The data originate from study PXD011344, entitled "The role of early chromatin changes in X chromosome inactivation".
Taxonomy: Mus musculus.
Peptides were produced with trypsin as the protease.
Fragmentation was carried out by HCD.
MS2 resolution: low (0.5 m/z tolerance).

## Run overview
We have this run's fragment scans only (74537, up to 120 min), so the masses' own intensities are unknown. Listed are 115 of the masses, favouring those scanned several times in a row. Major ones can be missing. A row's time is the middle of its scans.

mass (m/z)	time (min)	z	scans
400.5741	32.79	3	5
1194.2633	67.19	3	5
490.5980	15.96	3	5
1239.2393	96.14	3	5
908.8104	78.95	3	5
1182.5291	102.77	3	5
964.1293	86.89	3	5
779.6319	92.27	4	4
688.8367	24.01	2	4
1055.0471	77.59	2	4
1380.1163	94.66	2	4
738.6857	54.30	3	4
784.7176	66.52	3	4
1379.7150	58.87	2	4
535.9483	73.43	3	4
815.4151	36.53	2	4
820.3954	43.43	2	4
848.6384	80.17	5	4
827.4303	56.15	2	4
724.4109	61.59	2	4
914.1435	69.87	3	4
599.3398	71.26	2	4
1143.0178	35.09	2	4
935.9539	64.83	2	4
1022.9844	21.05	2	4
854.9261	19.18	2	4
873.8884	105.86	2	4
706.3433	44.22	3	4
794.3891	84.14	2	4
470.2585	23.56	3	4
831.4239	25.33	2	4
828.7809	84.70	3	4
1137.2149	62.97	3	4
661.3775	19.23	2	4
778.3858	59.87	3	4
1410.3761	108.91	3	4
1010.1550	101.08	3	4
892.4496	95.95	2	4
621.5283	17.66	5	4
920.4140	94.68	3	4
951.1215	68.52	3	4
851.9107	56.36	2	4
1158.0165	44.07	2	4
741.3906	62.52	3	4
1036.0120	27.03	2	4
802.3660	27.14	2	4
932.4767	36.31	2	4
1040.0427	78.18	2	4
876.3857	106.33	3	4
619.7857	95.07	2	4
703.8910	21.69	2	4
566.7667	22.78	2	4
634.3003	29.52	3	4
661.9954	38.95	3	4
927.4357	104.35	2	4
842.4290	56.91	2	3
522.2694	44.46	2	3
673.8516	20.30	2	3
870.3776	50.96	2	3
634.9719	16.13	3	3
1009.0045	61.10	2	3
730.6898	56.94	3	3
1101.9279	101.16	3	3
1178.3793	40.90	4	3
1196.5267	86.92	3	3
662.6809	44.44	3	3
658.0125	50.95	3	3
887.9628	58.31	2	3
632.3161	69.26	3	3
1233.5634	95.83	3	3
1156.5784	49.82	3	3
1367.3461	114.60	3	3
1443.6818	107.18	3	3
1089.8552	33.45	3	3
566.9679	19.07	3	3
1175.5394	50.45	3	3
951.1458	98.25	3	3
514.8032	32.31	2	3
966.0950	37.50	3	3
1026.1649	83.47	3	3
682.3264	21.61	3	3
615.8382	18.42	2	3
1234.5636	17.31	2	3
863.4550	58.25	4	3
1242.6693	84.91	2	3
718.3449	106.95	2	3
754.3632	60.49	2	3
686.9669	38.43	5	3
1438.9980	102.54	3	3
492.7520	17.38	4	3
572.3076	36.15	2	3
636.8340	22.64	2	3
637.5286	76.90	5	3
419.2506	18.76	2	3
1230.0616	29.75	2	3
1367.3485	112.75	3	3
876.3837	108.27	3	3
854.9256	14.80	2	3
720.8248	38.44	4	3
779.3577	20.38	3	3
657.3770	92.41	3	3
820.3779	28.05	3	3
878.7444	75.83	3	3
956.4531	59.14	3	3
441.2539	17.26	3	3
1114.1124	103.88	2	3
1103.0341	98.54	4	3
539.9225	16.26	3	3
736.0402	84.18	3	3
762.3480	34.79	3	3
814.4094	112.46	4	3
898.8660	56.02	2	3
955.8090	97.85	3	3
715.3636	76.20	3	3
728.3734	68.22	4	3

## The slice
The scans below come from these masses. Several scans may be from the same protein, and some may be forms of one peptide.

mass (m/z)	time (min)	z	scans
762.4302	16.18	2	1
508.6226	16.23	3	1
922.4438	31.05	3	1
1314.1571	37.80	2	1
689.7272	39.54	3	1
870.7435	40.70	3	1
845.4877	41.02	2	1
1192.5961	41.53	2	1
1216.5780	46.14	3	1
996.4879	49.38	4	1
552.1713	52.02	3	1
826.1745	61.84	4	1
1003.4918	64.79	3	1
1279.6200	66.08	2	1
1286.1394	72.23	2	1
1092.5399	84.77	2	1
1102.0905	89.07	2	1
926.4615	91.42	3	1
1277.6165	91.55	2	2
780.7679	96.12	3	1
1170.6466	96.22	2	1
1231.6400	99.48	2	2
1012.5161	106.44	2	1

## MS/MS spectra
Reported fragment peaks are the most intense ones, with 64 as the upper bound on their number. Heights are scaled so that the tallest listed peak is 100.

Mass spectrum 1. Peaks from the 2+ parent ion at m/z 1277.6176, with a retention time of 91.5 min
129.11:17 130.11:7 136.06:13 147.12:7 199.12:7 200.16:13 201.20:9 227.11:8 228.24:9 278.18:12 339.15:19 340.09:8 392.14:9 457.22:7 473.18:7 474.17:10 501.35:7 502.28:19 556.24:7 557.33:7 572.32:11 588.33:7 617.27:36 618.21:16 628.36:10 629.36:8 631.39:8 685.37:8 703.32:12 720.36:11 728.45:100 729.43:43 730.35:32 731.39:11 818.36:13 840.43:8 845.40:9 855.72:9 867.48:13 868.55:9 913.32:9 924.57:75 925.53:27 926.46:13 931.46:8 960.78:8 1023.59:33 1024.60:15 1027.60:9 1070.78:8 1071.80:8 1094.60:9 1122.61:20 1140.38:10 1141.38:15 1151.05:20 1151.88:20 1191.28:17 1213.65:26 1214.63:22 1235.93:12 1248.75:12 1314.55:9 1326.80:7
Peptide matches:
1) [Gln->pyro-Glu]-QNLYDLDEDDDIVVPVPPKQMK: 99%
Peak labels: 147.12 [y1], 278.18 [y2], 631.39 [y5], 728.45 [y6], 924.57 [y8], 1023.59 [y9], 1122.61 [y10], 855.72 [y15(2+)], 339.15 [b3], 502.28 [b4], 617.27 [b5], 845.40 [b7], 129.11 [y1-H2O], 474.17 [a4], 136.06 [Y immonium], 618.21 [b5 iso1], 729.43 [y6 iso1], 925.53 [y8 iso1], 1024.60 [y9 iso1]

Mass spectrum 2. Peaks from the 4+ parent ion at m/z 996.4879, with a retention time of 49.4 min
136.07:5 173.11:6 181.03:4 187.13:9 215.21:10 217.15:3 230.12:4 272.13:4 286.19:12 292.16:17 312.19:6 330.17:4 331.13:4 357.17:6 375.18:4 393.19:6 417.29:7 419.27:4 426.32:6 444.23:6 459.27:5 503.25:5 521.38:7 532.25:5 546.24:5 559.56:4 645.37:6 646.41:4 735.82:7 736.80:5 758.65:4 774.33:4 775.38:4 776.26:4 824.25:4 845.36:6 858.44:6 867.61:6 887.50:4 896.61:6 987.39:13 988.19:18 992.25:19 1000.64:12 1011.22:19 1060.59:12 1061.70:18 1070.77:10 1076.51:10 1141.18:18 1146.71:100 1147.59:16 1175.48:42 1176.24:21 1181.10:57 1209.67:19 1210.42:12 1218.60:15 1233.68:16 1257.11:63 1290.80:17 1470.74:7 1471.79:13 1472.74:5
Peptide matches:
1) LTDESPIQENLTEKGNTLPERTSGEPSVN[Deamidated]AEIDQNR: 15%
2) LTDESPIQENLTEKGNTLPERTSGEPSVNAEIDQNR isolated at M+1: 10%
3) LTDESPIQENLTEKGNTLPER[Deamidated]TSGEPSVNAEIDQNR: 10%
Peak labels under the best match: 417.29 [y3], 532.25 [y4], 645.37 [y5], 774.33 [y6], 845.36 [y7], 887.50 [y16(2+)], 1000.64 [y18(2+)], 1076.51 [y29(3+)], 1218.60 [y33(3+)], 1290.80 [y35(3+)], 215.21 [b2], 330.17 [b3], 459.27 [b4], 546.24 [b5], 1470.74 [b13], 272.13 [y2-NH3], 312.19 [b3-H2O], 187.13 [a2], 1070.77 [b30(3+) or y29-H2O(3+)], 1146.71 [y10 or y31(3+)], 1175.48 [y32(3+) or b21-NH3(2+)], 1257.11 [y23(2+) or y34(3+)]

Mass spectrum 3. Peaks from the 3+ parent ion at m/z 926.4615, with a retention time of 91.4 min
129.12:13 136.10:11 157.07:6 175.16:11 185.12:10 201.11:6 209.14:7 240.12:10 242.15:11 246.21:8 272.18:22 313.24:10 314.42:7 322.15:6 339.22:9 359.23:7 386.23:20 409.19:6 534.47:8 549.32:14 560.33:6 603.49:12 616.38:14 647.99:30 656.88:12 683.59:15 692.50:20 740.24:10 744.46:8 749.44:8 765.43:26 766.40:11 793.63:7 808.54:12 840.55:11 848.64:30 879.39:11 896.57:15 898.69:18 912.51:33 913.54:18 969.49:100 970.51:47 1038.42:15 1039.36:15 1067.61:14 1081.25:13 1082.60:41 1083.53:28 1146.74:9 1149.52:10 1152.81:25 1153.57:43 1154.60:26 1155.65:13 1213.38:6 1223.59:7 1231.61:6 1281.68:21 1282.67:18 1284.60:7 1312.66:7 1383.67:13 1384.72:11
Peptide matches:
1) AHISSQNSELSSAALQALGFCLYNPR: 99%
Peak labels: 175.16 [y1], 272.18 [y2], 386.23 [y3], 549.32 [y4], 765.43 [y6], 912.51 [y7], 969.49 [y8], 1082.60 [y9], 1153.57 [y10], 1281.68 [y11], 209.14 [b2], 322.15 [b3], 409.19 [b4], 1067.61 [b10], 534.47 [b10(2+)], 1312.66 [b13], 656.88 [b13(2+)], 1383.67 [b14], 692.50 [b14(2+)], 848.64 [b17(2+)], 157.07 [y1-H2O], 1223.59 [b12-H2O], 647.99 [b13-H2O(2+)], 683.59 [b14-H2O(2+)], 136.10 [Y immonium], 766.40 [y6 iso1], 913.54 [y7 iso1], 970.51 [y8 iso1], 1083.53 [y9 iso1], 1282.67 [y11 iso1], 1384.72 [b14 iso1]

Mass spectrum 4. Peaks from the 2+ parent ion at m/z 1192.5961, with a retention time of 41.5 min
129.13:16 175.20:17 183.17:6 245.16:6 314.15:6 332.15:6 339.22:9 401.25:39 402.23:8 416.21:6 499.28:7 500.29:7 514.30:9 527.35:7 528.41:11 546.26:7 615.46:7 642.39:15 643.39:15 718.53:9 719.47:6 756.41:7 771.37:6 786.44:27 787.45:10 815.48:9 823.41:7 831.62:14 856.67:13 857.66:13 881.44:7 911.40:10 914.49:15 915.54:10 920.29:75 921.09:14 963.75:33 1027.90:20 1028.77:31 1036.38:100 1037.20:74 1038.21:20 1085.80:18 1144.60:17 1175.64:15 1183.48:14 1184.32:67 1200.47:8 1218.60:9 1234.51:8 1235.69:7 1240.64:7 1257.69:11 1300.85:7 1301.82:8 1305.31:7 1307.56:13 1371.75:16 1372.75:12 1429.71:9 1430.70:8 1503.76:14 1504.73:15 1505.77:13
Peptide matches:
1) LTDESPIQENLTEKGNTLPER: 99%
Peak labels: 175.20 [y1], 401.25 [y3], 514.30 [y4], 615.46 [y5], 786.44 [y7], 914.49 [y8], 1144.60 [y10], 1257.69 [y11], 1371.75 [y12], 920.29 [y16(2+)], 963.75 [y17(2+)], 1085.80 [y19(2+)], 546.26 [b5], 643.39 [b6], 756.41 [b7], 1183.48 [precursor-H2O(2+)], 402.23 [y3 iso1], 787.45 [y7 iso1], 915.54 [y8 iso1], 1372.75 [y12 iso1]

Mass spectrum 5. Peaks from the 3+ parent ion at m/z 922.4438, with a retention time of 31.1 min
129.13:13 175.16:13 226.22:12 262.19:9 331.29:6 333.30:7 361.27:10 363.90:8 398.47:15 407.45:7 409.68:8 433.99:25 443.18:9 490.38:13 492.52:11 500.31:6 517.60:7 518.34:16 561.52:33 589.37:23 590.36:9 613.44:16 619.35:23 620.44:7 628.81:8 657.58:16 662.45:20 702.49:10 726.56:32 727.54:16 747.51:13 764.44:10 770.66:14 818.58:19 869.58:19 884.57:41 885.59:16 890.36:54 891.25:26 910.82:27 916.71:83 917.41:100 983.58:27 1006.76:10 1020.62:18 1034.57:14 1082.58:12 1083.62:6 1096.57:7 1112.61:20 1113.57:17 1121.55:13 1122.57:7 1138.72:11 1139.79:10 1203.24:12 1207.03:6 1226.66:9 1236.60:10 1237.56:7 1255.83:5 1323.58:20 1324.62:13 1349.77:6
Peptide matches:
1) RASQGLISAVENSESDSSEAKEEVSR: 99%
Peak labels: 175.16 [y1], 262.19 [y2], 361.27 [y3], 490.38 [y4], 619.35 [y5], 747.51 [y6], 818.58 [y7], 1034.57 [y9], 1121.55 [y10], 561.52 [y10(2+)], 1236.60 [y11], 1323.58 [y12], 662.45 [y12(2+)], 770.66 [y14(2+)], 1020.62 [y19(2+)], 500.31 [b5], 613.44 [b6], 726.56 [b7], 363.90 [b7(2+)], 407.45 [b8(2+)], 884.57 [b9], 983.58 [b10], 492.52 [b10(2+)], 1112.61 [b11], 1226.66 [b12], 657.58 [b13(2+)], 1138.72 [b22(2+)], 1203.24 [b23(2+)], 129.13 [a1], 443.18 [b4 or b9(2+)], 916.71 [precursor-H2O(3+)], 620.44 [y5 iso1], 727.54 [b7 iso1], 885.59 [b9 iso1], 1113.57 [b11 iso1], 1122.57 [y10 iso1], 1237.56 [y11 iso1], 1324.62 [y12 iso1]

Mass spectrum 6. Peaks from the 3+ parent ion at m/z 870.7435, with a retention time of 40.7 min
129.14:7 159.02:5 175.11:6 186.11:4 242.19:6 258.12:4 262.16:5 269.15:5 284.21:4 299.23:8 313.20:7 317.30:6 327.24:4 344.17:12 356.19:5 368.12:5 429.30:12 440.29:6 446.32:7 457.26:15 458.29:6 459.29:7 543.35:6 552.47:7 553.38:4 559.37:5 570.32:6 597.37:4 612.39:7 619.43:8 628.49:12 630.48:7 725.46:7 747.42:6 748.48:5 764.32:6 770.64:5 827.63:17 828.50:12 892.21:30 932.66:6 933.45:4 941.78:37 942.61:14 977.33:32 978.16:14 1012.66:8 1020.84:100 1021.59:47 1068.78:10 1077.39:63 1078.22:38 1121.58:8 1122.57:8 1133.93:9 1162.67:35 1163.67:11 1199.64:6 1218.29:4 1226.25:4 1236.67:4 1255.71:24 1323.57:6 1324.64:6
Against scan 5, the neutral mass is about 155.10 Da lighter. Shared peaks include that scan's y1, y2, y5, y6, y10, y11, y12 and y19(2+).
Peptide matches:
1) ASQGLISAVEN[Deamidated]SESDSSEAKEEVSR: 60%
Peak labels: 175.11 [y1], 262.16 [y2], 619.43 [y5], 747.42 [y6], 1121.58 [y10], 1236.67 [y11], 1323.57 [y12], 892.21 [y16(2+)], 941.78 [y17(2+)], 628.49 [y17(3+)], 977.33 [y18(2+)], 1020.84 [y19(2+)], 1077.39 [y20(2+)], 1133.93 [y21(2+)], 1162.67 [y22(2+)], 159.02 [b2], 344.17 [b4], 457.26 [b5], 570.32 [b6], 1068.78 [y20-H2O(2+)], 269.15 [b3-H2O], 327.24 [b4-NH3], 440.29 [b5-NH3], 429.30 [a5], 827.63 [b9 or y15(2+)], 458.29 [b5 iso1]

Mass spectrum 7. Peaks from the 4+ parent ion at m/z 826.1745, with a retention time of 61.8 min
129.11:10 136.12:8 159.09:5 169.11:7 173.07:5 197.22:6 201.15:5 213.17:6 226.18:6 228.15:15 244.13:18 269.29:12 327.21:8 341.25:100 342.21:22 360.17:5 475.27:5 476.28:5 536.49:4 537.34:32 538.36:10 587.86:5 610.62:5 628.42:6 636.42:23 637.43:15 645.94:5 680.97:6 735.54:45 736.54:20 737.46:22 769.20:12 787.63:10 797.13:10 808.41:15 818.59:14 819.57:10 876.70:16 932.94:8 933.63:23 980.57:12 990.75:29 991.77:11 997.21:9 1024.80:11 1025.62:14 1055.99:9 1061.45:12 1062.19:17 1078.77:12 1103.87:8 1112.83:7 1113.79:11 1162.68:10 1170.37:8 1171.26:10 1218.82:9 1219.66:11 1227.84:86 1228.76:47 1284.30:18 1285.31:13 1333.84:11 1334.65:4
Peptide matches:
1) INVVNNHQAKQNLYDLDEDDDIVVPVPPK: 99%
Peak labels: 244.13 [y2], 341.25 [y3], 537.34 [y5], 269.29 [y5(2+)], 636.42 [y6], 735.54 [y7], 1078.77 [y10], 1025.62 [y27(3+)], 228.15 [b2], 327.21 [b3], 680.97 [b12(2+)], 737.46 [b13(2+)], 876.70 [b15(2+)], 932.94 [b16(2+)], 990.75 [b17(2+)], 1112.83 [b19(2+)], 1170.37 [b20(2+)], 1227.84 [b21(2+)], 1284.30 [b22(2+)], 1333.84 [b23(2+)], 129.11 [y1-H2O], 226.18 [y2-H2O], 136.12 [Y immonium], 538.36 [y5 iso1], 736.54 [y7 iso1]

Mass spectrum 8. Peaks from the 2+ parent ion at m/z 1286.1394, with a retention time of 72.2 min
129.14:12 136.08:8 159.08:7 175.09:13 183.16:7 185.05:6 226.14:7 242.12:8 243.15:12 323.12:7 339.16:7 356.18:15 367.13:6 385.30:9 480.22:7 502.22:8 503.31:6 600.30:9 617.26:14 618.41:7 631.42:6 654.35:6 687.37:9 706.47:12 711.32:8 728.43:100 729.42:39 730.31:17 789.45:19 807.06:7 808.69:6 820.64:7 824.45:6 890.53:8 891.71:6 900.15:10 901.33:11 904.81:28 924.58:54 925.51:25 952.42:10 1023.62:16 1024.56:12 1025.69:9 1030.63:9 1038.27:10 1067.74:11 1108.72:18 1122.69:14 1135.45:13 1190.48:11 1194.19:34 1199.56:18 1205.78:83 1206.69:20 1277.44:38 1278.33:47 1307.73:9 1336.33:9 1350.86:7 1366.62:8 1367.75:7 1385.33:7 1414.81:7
Relative to scan 1, the neutral mass is about 17.04 Da heavier. Shared peaks include that scan's y5, y6, y8, y9 and y10. Shifted by that mass: scan 1's b3 to 356.18.
Peptide matches:
1) QNLYDLDEDDDIVVPVPPKQMK: 90%
Peak labels: 631.42 [y5], 728.43 [y6], 924.58 [y8], 1023.62 [y9], 1122.69 [y10], 1350.86 [y12], 1108.72 [y19(2+)], 243.15 [b2], 356.18 [b3], 129.14 [y1-H2O], 711.32 [y6-NH3], 226.14 [b2-NH3], 339.16 [b3-NH3], 502.22 [b4-NH3], 617.26 [b5-NH3], 1277.44 [precursor-H2O(2+)], 136.08 [Y immonium], 729.42 [y6 iso1], 925.51 [y8 iso1], 1024.56 [y9 iso1]

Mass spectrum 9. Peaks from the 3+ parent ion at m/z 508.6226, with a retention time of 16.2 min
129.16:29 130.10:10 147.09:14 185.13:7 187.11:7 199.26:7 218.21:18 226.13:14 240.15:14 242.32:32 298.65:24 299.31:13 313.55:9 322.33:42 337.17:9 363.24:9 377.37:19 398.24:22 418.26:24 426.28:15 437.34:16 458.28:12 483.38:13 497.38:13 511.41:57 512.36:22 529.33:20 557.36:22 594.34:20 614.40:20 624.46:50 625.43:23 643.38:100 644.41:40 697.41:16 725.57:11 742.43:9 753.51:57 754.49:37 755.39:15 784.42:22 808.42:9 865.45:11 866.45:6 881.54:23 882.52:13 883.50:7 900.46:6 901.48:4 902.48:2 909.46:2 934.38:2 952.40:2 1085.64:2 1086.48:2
Peptide matches:
1) LRQLLEQPQAEAK: 99%
Peak labels: 147.09 [y1], 218.21 [y2], 418.26 [y4], 643.38 [y6], 322.33 [y6(2+)], 900.46 [y8], 398.24 [b3], 511.41 [b4], 624.46 [b5], 753.51 [b6], 881.54 [b7], 129.16 [y1-H2O], 529.33 [y5-NH3], 242.32 [a2], 483.38 [a4], 377.37 [b6(2+) or y7-H2O(2+)], 512.36 [b4 iso1], 625.43 [b5 iso1], 644.41 [y6 iso1], 882.52 [b7 iso1], 901.48 [y8 iso1]

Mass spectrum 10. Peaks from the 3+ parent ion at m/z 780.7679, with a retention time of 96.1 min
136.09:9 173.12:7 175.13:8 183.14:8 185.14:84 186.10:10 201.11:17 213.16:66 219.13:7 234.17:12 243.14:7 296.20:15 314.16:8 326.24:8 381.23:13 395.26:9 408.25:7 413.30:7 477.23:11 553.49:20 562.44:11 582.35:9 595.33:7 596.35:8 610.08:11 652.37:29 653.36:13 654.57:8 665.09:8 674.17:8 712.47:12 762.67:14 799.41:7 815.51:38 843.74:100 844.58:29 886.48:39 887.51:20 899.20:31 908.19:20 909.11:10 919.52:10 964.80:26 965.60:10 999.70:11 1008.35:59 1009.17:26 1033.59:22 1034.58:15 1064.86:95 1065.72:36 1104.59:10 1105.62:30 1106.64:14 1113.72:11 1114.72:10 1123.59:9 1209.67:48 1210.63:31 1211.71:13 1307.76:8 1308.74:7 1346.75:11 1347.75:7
Peptide matches:
1) IVLSLEPLEHPLISSPSFFSK: 99%
Peak labels: 234.17 [y2], 381.23 [y3], 712.47 [y6], 799.41 [y7], 886.48 [y8], 1209.67 [y11], 1346.75 [y12], 674.17 [y12(2+)], 843.74 [y15(2+)], 908.19 [y16(2+)], 964.80 [y17(2+)], 1008.35 [y18(2+)], 1064.86 [y19(2+)], 213.16 [b2], 326.24 [b3], 413.30 [b4], 596.35 [y11-H2O(2+)], 665.09 [y12-H2O(2+)], 899.20 [y16-H2O(2+)], 395.26 [b4-H2O], 762.67 [b14-H2O(2+)], 185.14 [a2], 999.70 [y9 or y18-NH3(2+)], 887.51 [y8 iso1], 1210.63 [y11 iso1], 1347.75 [y12 iso1]

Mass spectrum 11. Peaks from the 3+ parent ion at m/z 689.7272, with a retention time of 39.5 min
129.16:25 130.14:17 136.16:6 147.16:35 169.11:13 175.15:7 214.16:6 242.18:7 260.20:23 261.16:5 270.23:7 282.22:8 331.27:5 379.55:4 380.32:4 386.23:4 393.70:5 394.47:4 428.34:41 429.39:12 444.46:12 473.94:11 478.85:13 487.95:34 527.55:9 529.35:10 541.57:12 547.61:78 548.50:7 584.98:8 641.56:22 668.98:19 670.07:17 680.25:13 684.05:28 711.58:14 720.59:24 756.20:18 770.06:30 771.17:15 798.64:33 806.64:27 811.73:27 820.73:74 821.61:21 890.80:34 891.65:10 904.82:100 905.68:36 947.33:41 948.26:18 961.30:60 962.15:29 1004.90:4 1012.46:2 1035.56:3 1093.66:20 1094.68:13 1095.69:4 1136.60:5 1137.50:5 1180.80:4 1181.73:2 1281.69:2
Peptide matches:
1) RRSPAAFTSPPIGTVTPALK: 99%
Peak labels: 147.16 [y1], 260.20 [y2], 331.27 [y3], 428.34 [y4], 529.35 [y5], 1093.66 [y11], 1180.80 [y12], 444.46 [b8(2+)], 487.95 [b9(2+)], 584.98 [b11(2+)], 720.59 [b14(2+)], 770.06 [b15(2+)], 820.73 [b16(2+)], 904.82 [b18(2+)], 961.30 [b19(2+)], 242.18 [y2-H2O], 527.55 [b10-H2O(2+)], 811.73 [b16-H2O(2+)], 129.16 [a1 or y1-H2O], 547.61 [y11(2+) or b16(3+)], 641.56 [y13(2+) or b12(2+)], 711.58 [b14-H2O(2+) or y7-H2O], 684.05 [precursor-H2O(3+)], 429.39 [y4 iso1], 1094.68 [y11 iso1], 1181.73 [y12 iso1]

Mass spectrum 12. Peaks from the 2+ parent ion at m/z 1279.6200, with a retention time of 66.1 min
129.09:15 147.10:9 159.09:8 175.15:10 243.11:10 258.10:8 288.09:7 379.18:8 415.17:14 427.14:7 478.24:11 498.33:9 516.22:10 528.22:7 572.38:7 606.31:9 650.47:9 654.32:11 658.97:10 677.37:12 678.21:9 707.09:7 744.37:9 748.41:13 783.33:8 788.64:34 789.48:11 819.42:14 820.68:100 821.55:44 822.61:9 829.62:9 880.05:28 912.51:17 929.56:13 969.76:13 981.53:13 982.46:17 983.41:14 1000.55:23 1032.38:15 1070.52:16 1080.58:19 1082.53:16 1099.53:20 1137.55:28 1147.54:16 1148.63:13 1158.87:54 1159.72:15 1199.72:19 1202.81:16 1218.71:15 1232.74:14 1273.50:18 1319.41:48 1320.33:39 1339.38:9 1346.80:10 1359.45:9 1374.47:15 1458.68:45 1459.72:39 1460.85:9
Peptide matches:
1) TANQTLDGQAVPDVDVNAAAQVCEK isolated at M+1: 99%
Peak labels: 147.10 [y1], 379.18 [y3], 478.24 [y4], 606.31 [y5], 677.37 [y6], 748.41 [y7], 819.42 [y8], 1032.38 [y10], 1147.54 [y11], 1458.68 [y14], 415.17 [b4], 516.22 [b5], 744.37 [b7], 929.56 [b9], 1000.55 [b10], 1099.53 [b11], 129.09 [y1-H2O], 258.10 [y2-H2O], 498.33 [b5-H2O], 783.33 [b8-H2O], 912.51 [b9-NH3], 982.46 [b10-H2O], 1082.53 [b11-NH3], 1148.63 [y11 iso1], 1459.72 [y14 iso1]

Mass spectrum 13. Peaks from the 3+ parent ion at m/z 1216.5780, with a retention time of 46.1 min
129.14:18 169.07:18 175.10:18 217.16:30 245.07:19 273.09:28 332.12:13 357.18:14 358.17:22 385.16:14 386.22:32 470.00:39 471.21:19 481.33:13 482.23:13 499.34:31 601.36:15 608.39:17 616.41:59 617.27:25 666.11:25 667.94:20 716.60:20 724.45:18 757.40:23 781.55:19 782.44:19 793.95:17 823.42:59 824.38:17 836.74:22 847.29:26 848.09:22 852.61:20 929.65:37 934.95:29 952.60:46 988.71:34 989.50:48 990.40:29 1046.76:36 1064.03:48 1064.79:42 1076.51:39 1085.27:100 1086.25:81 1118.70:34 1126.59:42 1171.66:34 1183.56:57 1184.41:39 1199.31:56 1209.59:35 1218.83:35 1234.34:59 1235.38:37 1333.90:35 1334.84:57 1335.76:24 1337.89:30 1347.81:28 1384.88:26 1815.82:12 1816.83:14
Peptide matches:
1) IMSAESSSSTETSVVSSSSVSNATFSGTPPQPTSRR isolated at M+1: 35%
Peak labels: 175.10 [y1], 616.41 [y5], 470.00 [y8(2+)], 1183.56 [y11], 666.11 [y12(2+)], 716.60 [y13(2+)], 852.61 [y16(2+)], 988.71 [y19(2+)], 1076.51 [y21(2+)], 1218.83 [y24(2+)], 1333.90 [y26(2+)], 952.60 [y28(3+)], 245.07 [b2], 332.12 [b3], 385.16 [b4-H2O], 601.36 [b6-H2O], 1064.03 [b22-H2O(2+)], 217.16 [a2], 617.27 [y5 iso1], 1184.41 [y11 iso1]

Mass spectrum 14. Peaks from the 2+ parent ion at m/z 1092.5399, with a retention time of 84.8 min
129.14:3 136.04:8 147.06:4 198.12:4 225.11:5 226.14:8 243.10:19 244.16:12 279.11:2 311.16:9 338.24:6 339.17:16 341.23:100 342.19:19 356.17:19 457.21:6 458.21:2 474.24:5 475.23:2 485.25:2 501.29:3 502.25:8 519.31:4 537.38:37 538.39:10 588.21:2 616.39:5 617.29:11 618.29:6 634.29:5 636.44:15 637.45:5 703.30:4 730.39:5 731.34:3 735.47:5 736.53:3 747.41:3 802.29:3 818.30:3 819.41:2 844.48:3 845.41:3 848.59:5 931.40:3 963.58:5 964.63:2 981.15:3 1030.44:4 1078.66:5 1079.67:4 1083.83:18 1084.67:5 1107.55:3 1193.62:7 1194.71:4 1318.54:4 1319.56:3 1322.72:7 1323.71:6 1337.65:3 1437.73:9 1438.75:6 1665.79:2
Relative to scan 8, the neutral mass is about 387.20 Da lighter. Recurring here: scan 8's b2 and b3. Shifted by that mass: that scan's y5 to 244.16 (y2 here), y6 to 341.23 (y3 here), y8 to 537.38 (y5 here), y9 to 636.44 (y6 here), y10 to 735.47 (y7 here).
Peptide matches:
1) QNLYDLDEDDDIVVPVPPK: 99%
Peak labels: 147.06 [y1], 244.16 [y2], 341.23 [y3], 537.38 [y5], 636.44 [y6], 735.47 [y7], 848.59 [y8], 963.58 [y9], 1078.66 [y10], 1193.62 [y11], 1322.72 [y12], 1437.73 [y13], 1665.79 [y15], 243.10 [b2], 356.17 [b3], 634.29 [b5], 747.41 [b6], 129.14 [y1-H2O], 225.11 [b2-H2O], 338.24 [b3-H2O], 339.17 [b3-NH3], 501.29 [b4-H2O], 502.25 [b4-NH3], 616.39 [b5-H2O], 617.29 [b5-NH3], 730.39 [b6-NH3], 844.48 [b7-H2O], 845.41 [b7-NH3], 1318.54 [b11-H2O], 226.14 [b2-NH3 or y2-H2O], 1083.83 [precursor-H2O(2+)], 136.04 [Y immonium], 538.39 [y5 iso1], 637.45 [y6 iso1], 731.34 [b6-NH3 iso1], 736.53 [y7 iso1], 964.63 [y9 iso1], 1079.67 [y10 iso1], 1194.71 [y11 iso1], 1323.71 [y12 iso1], 1438.75 [y13 iso1]

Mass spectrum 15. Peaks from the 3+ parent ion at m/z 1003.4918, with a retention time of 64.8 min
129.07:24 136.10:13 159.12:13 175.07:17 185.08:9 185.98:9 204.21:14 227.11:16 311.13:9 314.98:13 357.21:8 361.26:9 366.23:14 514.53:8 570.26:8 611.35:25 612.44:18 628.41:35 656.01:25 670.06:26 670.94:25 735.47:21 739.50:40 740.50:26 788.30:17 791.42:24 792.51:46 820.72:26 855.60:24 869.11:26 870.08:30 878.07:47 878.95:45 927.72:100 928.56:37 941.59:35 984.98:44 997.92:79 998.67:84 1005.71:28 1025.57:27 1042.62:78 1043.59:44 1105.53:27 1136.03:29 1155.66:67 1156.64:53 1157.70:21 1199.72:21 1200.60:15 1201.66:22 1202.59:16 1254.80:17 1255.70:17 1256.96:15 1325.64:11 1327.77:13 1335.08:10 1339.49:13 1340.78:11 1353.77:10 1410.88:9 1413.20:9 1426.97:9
Peptide matches:
1) CLD[Dehydrated]GQPM[Oxidation]KCNLHMNGNVITSDQPILLR: 85%
Peak labels: 175.07 [y1], 514.53 [y4], 611.35 [y5], 739.50 [y6], 941.59 [y8], 1042.62 [y9], 1155.66 [y10], 1254.80 [y11], 1255.70 [y22(2+)], 1201.66 [b11], 670.06 [b12(2+)], 735.47 [b13(2+)], 792.51 [b14(2+)], 820.72 [b15(2+)], 878.07 [b16(2+)], 927.72 [b17(2+)], 1199.72 [b22(2+)], 869.11 [b16-H2O(2+)], 1025.57 [y9-NH3 or b19-H2O(2+)], 997.92 [precursor-H2O(3+)], 1043.59 [y9 iso1], 1156.64 [y10 iso1], 1202.59 [b11 iso1]

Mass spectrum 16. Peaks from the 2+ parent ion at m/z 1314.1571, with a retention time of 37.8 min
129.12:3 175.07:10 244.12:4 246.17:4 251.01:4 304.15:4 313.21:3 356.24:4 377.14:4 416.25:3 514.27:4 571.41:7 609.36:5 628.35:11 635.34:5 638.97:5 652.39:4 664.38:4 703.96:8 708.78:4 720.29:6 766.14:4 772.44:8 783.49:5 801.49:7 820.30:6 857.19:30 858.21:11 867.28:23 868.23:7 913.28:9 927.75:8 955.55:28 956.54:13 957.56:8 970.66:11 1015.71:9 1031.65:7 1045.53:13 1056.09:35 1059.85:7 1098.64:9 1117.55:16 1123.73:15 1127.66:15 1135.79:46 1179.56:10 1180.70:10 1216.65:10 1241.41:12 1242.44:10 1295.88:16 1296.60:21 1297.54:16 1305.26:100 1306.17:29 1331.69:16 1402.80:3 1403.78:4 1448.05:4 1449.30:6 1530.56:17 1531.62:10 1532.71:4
Peptide matches:
1) QRVEDFNRHLDTLTEHYDIPK isolated at M+1: 70%
Peak labels: 244.12 [y2], 635.34 [y5], 772.44 [y6], 1216.65 [y10], 1331.69 [y11], 628.35 [b5], 1045.53 [b8], 1135.79 [b18(2+)], 129.12 [y1-H2O], 1098.64 [y9-NH3], 356.24 [a3]

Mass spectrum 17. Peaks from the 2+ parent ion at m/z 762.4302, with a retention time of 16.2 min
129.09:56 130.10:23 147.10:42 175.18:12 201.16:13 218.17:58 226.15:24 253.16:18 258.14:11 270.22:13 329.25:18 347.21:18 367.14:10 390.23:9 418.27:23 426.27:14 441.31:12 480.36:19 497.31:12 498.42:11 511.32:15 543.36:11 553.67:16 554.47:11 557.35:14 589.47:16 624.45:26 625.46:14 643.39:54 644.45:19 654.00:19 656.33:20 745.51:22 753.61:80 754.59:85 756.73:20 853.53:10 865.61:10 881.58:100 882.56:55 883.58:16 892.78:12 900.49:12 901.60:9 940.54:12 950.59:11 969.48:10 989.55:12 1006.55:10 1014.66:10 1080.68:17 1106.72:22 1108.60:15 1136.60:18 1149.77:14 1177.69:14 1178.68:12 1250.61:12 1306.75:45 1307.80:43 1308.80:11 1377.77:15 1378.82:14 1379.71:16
The same neutral mass as scan 9, at another charge and at about the same time. Recurring here: that scan's b4, b5, b7, y1, y2, y4, y6 and y8.
Peptide matches:
1) LRQLLEQPQAEAK: 99%
Peak labels: 147.10 [y1], 218.17 [y2], 347.21 [y3], 418.27 [y4], 643.39 [y6], 900.49 [y8], 270.22 [b2], 511.32 [b4], 624.45 [b5], 881.58 [b7], 441.31 [b7(2+)], 1106.72 [b9], 1177.69 [b10], 589.47 [b10(2+)], 1306.75 [b11], 654.00 [b11(2+)], 1377.77 [b12], 129.09 [y1-H2O], 201.16 [y2-NH3], 329.25 [y3-H2O], 1108.60 [y10-H2O], 253.16 [b2-NH3], 853.53 [a7], 950.59 [a8], 753.61 [precursor-H2O(2+)], 625.46 [b5 iso1], 644.45 [y6 iso1], 882.56 [b7 iso1], 1178.68 [b10 iso1], 1307.80 [b11 iso1], 1378.82 [b12 iso1]

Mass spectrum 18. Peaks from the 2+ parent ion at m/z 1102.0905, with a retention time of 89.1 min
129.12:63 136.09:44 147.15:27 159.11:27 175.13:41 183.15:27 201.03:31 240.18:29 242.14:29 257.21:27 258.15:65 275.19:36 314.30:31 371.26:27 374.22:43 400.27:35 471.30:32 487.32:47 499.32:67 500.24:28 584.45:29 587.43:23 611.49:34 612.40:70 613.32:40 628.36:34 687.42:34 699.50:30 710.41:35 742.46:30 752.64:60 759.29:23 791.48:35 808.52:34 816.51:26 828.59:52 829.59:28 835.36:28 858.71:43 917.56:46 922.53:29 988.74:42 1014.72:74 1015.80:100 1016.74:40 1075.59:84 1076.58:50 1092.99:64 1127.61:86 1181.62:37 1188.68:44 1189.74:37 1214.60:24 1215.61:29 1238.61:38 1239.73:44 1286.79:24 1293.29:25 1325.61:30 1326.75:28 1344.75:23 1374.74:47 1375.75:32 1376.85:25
Peptide matches: no reliable match

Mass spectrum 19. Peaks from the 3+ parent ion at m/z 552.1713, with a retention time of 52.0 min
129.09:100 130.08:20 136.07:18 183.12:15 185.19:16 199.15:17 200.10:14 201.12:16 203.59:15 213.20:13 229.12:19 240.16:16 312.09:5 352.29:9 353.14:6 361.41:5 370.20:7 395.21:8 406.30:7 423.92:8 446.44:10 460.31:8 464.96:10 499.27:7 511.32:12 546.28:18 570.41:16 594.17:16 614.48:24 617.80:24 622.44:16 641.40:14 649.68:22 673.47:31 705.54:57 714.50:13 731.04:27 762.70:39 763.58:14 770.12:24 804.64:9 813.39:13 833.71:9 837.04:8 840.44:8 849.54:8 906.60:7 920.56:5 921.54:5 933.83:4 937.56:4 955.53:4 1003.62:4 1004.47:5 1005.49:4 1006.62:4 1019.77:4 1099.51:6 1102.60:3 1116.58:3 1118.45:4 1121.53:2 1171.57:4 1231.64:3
Peptide matches: no peptide assigned

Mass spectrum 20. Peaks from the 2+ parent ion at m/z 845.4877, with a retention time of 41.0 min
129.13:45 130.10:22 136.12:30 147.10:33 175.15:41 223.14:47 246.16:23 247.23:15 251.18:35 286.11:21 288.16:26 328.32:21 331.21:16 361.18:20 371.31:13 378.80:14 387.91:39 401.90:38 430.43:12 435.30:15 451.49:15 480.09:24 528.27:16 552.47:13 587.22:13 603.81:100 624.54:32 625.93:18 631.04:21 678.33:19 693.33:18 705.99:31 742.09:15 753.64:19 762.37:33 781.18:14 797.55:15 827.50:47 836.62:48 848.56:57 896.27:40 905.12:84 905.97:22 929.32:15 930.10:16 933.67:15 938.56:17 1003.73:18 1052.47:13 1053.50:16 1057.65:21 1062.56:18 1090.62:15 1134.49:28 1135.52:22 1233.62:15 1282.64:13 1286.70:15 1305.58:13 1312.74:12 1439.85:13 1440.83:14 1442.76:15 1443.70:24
Peptide matches:
1) HIQAELLQQQAVLAK: 90%
Peak labels: 147.10 [y1], 331.21 [y3], 430.43 [y4], 1439.85 [y13], 251.18 [b2], 933.67 [b8], 631.04 [b11(2+)], 129.13 [y1-H2O], 361.18 [b3-H2O], 223.14 [a2], 836.62 [precursor-H2O(2+)], 1440.83 [y13 iso1]

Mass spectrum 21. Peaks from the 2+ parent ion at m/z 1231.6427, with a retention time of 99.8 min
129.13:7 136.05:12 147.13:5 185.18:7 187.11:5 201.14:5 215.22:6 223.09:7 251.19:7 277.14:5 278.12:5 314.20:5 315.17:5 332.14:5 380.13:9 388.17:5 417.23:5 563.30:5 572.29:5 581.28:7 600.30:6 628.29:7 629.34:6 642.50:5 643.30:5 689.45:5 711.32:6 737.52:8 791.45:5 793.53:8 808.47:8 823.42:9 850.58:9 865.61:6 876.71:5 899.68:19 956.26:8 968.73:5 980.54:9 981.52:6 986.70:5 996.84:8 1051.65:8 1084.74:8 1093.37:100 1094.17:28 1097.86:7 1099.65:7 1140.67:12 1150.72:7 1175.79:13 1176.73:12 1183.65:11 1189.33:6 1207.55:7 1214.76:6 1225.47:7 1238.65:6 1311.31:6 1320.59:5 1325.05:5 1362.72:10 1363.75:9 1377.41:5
Peptide matches:
1) LYPPGDVDEIPDWVHQLVIQK isolated at M+1: 99%
Peak labels: 147.13 [y1], 388.17 [y3], 600.30 [y5], 865.61 [y7], 1150.72 [y9], 1362.72 [y11], 1093.37 [y19(2+)], 277.14 [b2], 1099.65 [b10], 129.13 [y1-H2O], 136.05 [Y immonium], 1363.75 [y11 iso1]

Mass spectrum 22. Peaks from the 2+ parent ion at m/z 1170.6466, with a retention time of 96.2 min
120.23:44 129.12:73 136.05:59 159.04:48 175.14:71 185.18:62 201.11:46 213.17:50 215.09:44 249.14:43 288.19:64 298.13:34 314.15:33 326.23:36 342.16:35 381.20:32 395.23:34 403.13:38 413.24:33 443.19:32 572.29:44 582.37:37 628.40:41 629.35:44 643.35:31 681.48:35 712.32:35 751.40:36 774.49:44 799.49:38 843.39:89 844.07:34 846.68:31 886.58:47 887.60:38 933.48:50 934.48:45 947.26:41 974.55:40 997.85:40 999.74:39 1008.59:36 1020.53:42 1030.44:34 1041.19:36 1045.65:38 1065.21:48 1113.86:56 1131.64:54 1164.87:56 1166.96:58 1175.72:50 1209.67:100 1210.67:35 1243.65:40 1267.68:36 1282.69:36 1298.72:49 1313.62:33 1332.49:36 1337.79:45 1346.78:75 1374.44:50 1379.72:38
Same neutral mass as scan 10, in a different charge state and at about the same time. The peaks in common include scan 10's b3, b4, y3, y6, y7, y8, y11 and y12.
Peptide matches:
1) IVLSLEPLEHPLISSPSFFSK: 99%
Peak labels: 381.20 [y3], 712.32 [y6], 799.49 [y7], 886.58 [y8], 1209.67 [y11], 1346.78 [y12], 213.17 [b2], 326.23 [b3], 413.24 [b4], 1131.64 [b10], 129.12 [y1-H2O], 185.18 [a2], 120.23 [F immonium], 1210.67 [y11 iso1]

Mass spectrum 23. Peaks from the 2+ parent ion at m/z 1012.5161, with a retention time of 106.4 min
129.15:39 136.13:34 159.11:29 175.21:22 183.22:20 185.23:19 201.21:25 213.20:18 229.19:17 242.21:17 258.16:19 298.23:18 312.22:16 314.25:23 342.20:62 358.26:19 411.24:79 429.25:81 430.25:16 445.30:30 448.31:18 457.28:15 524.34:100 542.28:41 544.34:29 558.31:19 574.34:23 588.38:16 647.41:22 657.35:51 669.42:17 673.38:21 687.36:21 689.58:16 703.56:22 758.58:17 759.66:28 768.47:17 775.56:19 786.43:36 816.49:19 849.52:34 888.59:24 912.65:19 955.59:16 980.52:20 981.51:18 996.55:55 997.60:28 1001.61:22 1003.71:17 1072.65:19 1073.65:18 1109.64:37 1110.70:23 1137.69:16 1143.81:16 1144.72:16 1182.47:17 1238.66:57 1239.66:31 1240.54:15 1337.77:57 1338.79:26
Peptide matches:
1) VTEEDIVELFCVCGALKR: 99%
Peak labels: 175.21 [y1], 544.34 [y5], 647.41 [y6], 849.52 [y8], 996.55 [y9], 1109.64 [y10], 1238.66 [y11], 1337.77 [y12], 912.65 [y16(2+)], 201.21 [b2], 574.34 [b5], 687.36 [b6], 786.43 [b7], 183.22 [b2-H2O], 312.22 [b3-H2O], 768.47 [b7-H2O], 669.42 [b6-H2O or y12(2+)], 1003.71 [precursor-H2O(2+)], 997.60 [y9 iso1], 1110.70 [y10 iso1], 1239.66 [y11 iso1], 1338.79 [y12 iso1]

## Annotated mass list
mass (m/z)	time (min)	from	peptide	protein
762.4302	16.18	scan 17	LRQLLEQPQAEAK	Dmd
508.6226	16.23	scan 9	LRQLLEQPQAEAK	Dmd
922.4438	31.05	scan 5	RASQGLISAVENSESDSSEAKEEVSR	Rif1
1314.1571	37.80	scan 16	QRVEDFNRHLDTLTEHYDIPK isolated at M+1 (uncertain)	Fam32a, if the peptide is right
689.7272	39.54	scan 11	RRSPAAFTSPPIGTVTPALK	Poldip3
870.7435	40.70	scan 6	ASQGLISAVEN[Deamidated]SESDSSEAKEEVSR (uncertain)	Rif1, if the peptide is right
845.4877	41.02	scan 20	HIQAELLQQQAVLAK	Spag5
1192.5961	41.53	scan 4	LTDESPIQENLTEKGNTLPER	Rif1
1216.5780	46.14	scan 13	IMSAESSSSTETSVVSSSSVSNATFSGTPPQPTSRR isolated at M+1 (only a guess)	a variant or close relative of Rif1, if the peptide is right
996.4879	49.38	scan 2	LTDESPIQENLTEKGNTLPERTSGEPSVN[Deamidated]AEIDQNR (only a guess)	Rif1, if the peptide is right
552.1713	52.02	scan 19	unassigned	-
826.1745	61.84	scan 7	INVVNNHQAKQNLYDLDEDDDIVVPVPPK	Poldip3
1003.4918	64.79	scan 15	CLD[Dehydrated]GQPM[Oxidation]KCNLHMNGNVITSDQPILLR	Poldip3
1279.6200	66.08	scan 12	TANQTLDGQAVPDVDVNAAAQVCEK isolated at M+1	Rif1
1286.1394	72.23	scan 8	QNLYDLDEDDDIVVPVPPKQMK	Poldip3
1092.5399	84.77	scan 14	QNLYDLDEDDDIVVPVPPK	Poldip3
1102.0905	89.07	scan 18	unassigned	-
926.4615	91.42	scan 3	AHISSQNSELSSAALQALGFCLYNPR	Rif1
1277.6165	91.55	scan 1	[Gln->pyro-Glu]-QNLYDLDEDDDIVVPVPPKQMK	Poldip3
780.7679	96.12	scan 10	IVLSLEPLEHPLISSPSFFSK	Rif1
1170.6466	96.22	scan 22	IVLSLEPLEHPLISSPSFFSK	Rif1
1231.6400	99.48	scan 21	LYPPGDVDEIPDWVHQLVIQK isolated at M+1	Alkbh5
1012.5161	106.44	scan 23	VTEEDIVELFCVCGALKR	Poldip3

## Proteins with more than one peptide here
- Scans 1, 7, 8, 11, 14, 15 and 23: 6 peptides of Polymerase delta-interacting protein 3 (Poldip3, Q8BG81). These scans cover residues 125-144, 169-200, 291-308 and 338-364 of its 420 residues.
- Scans 3, 4, 5, 10, 12 and 22: 5 peptides of Telomere-associated protein RIF1 (Rif1, Q6PR54). These scans cover residues 62-87, 449-469, 1453-1473, 1526-1551 and 1583-1607 of its 2419 residues. Scans 2, 6 and 13 may belong here too.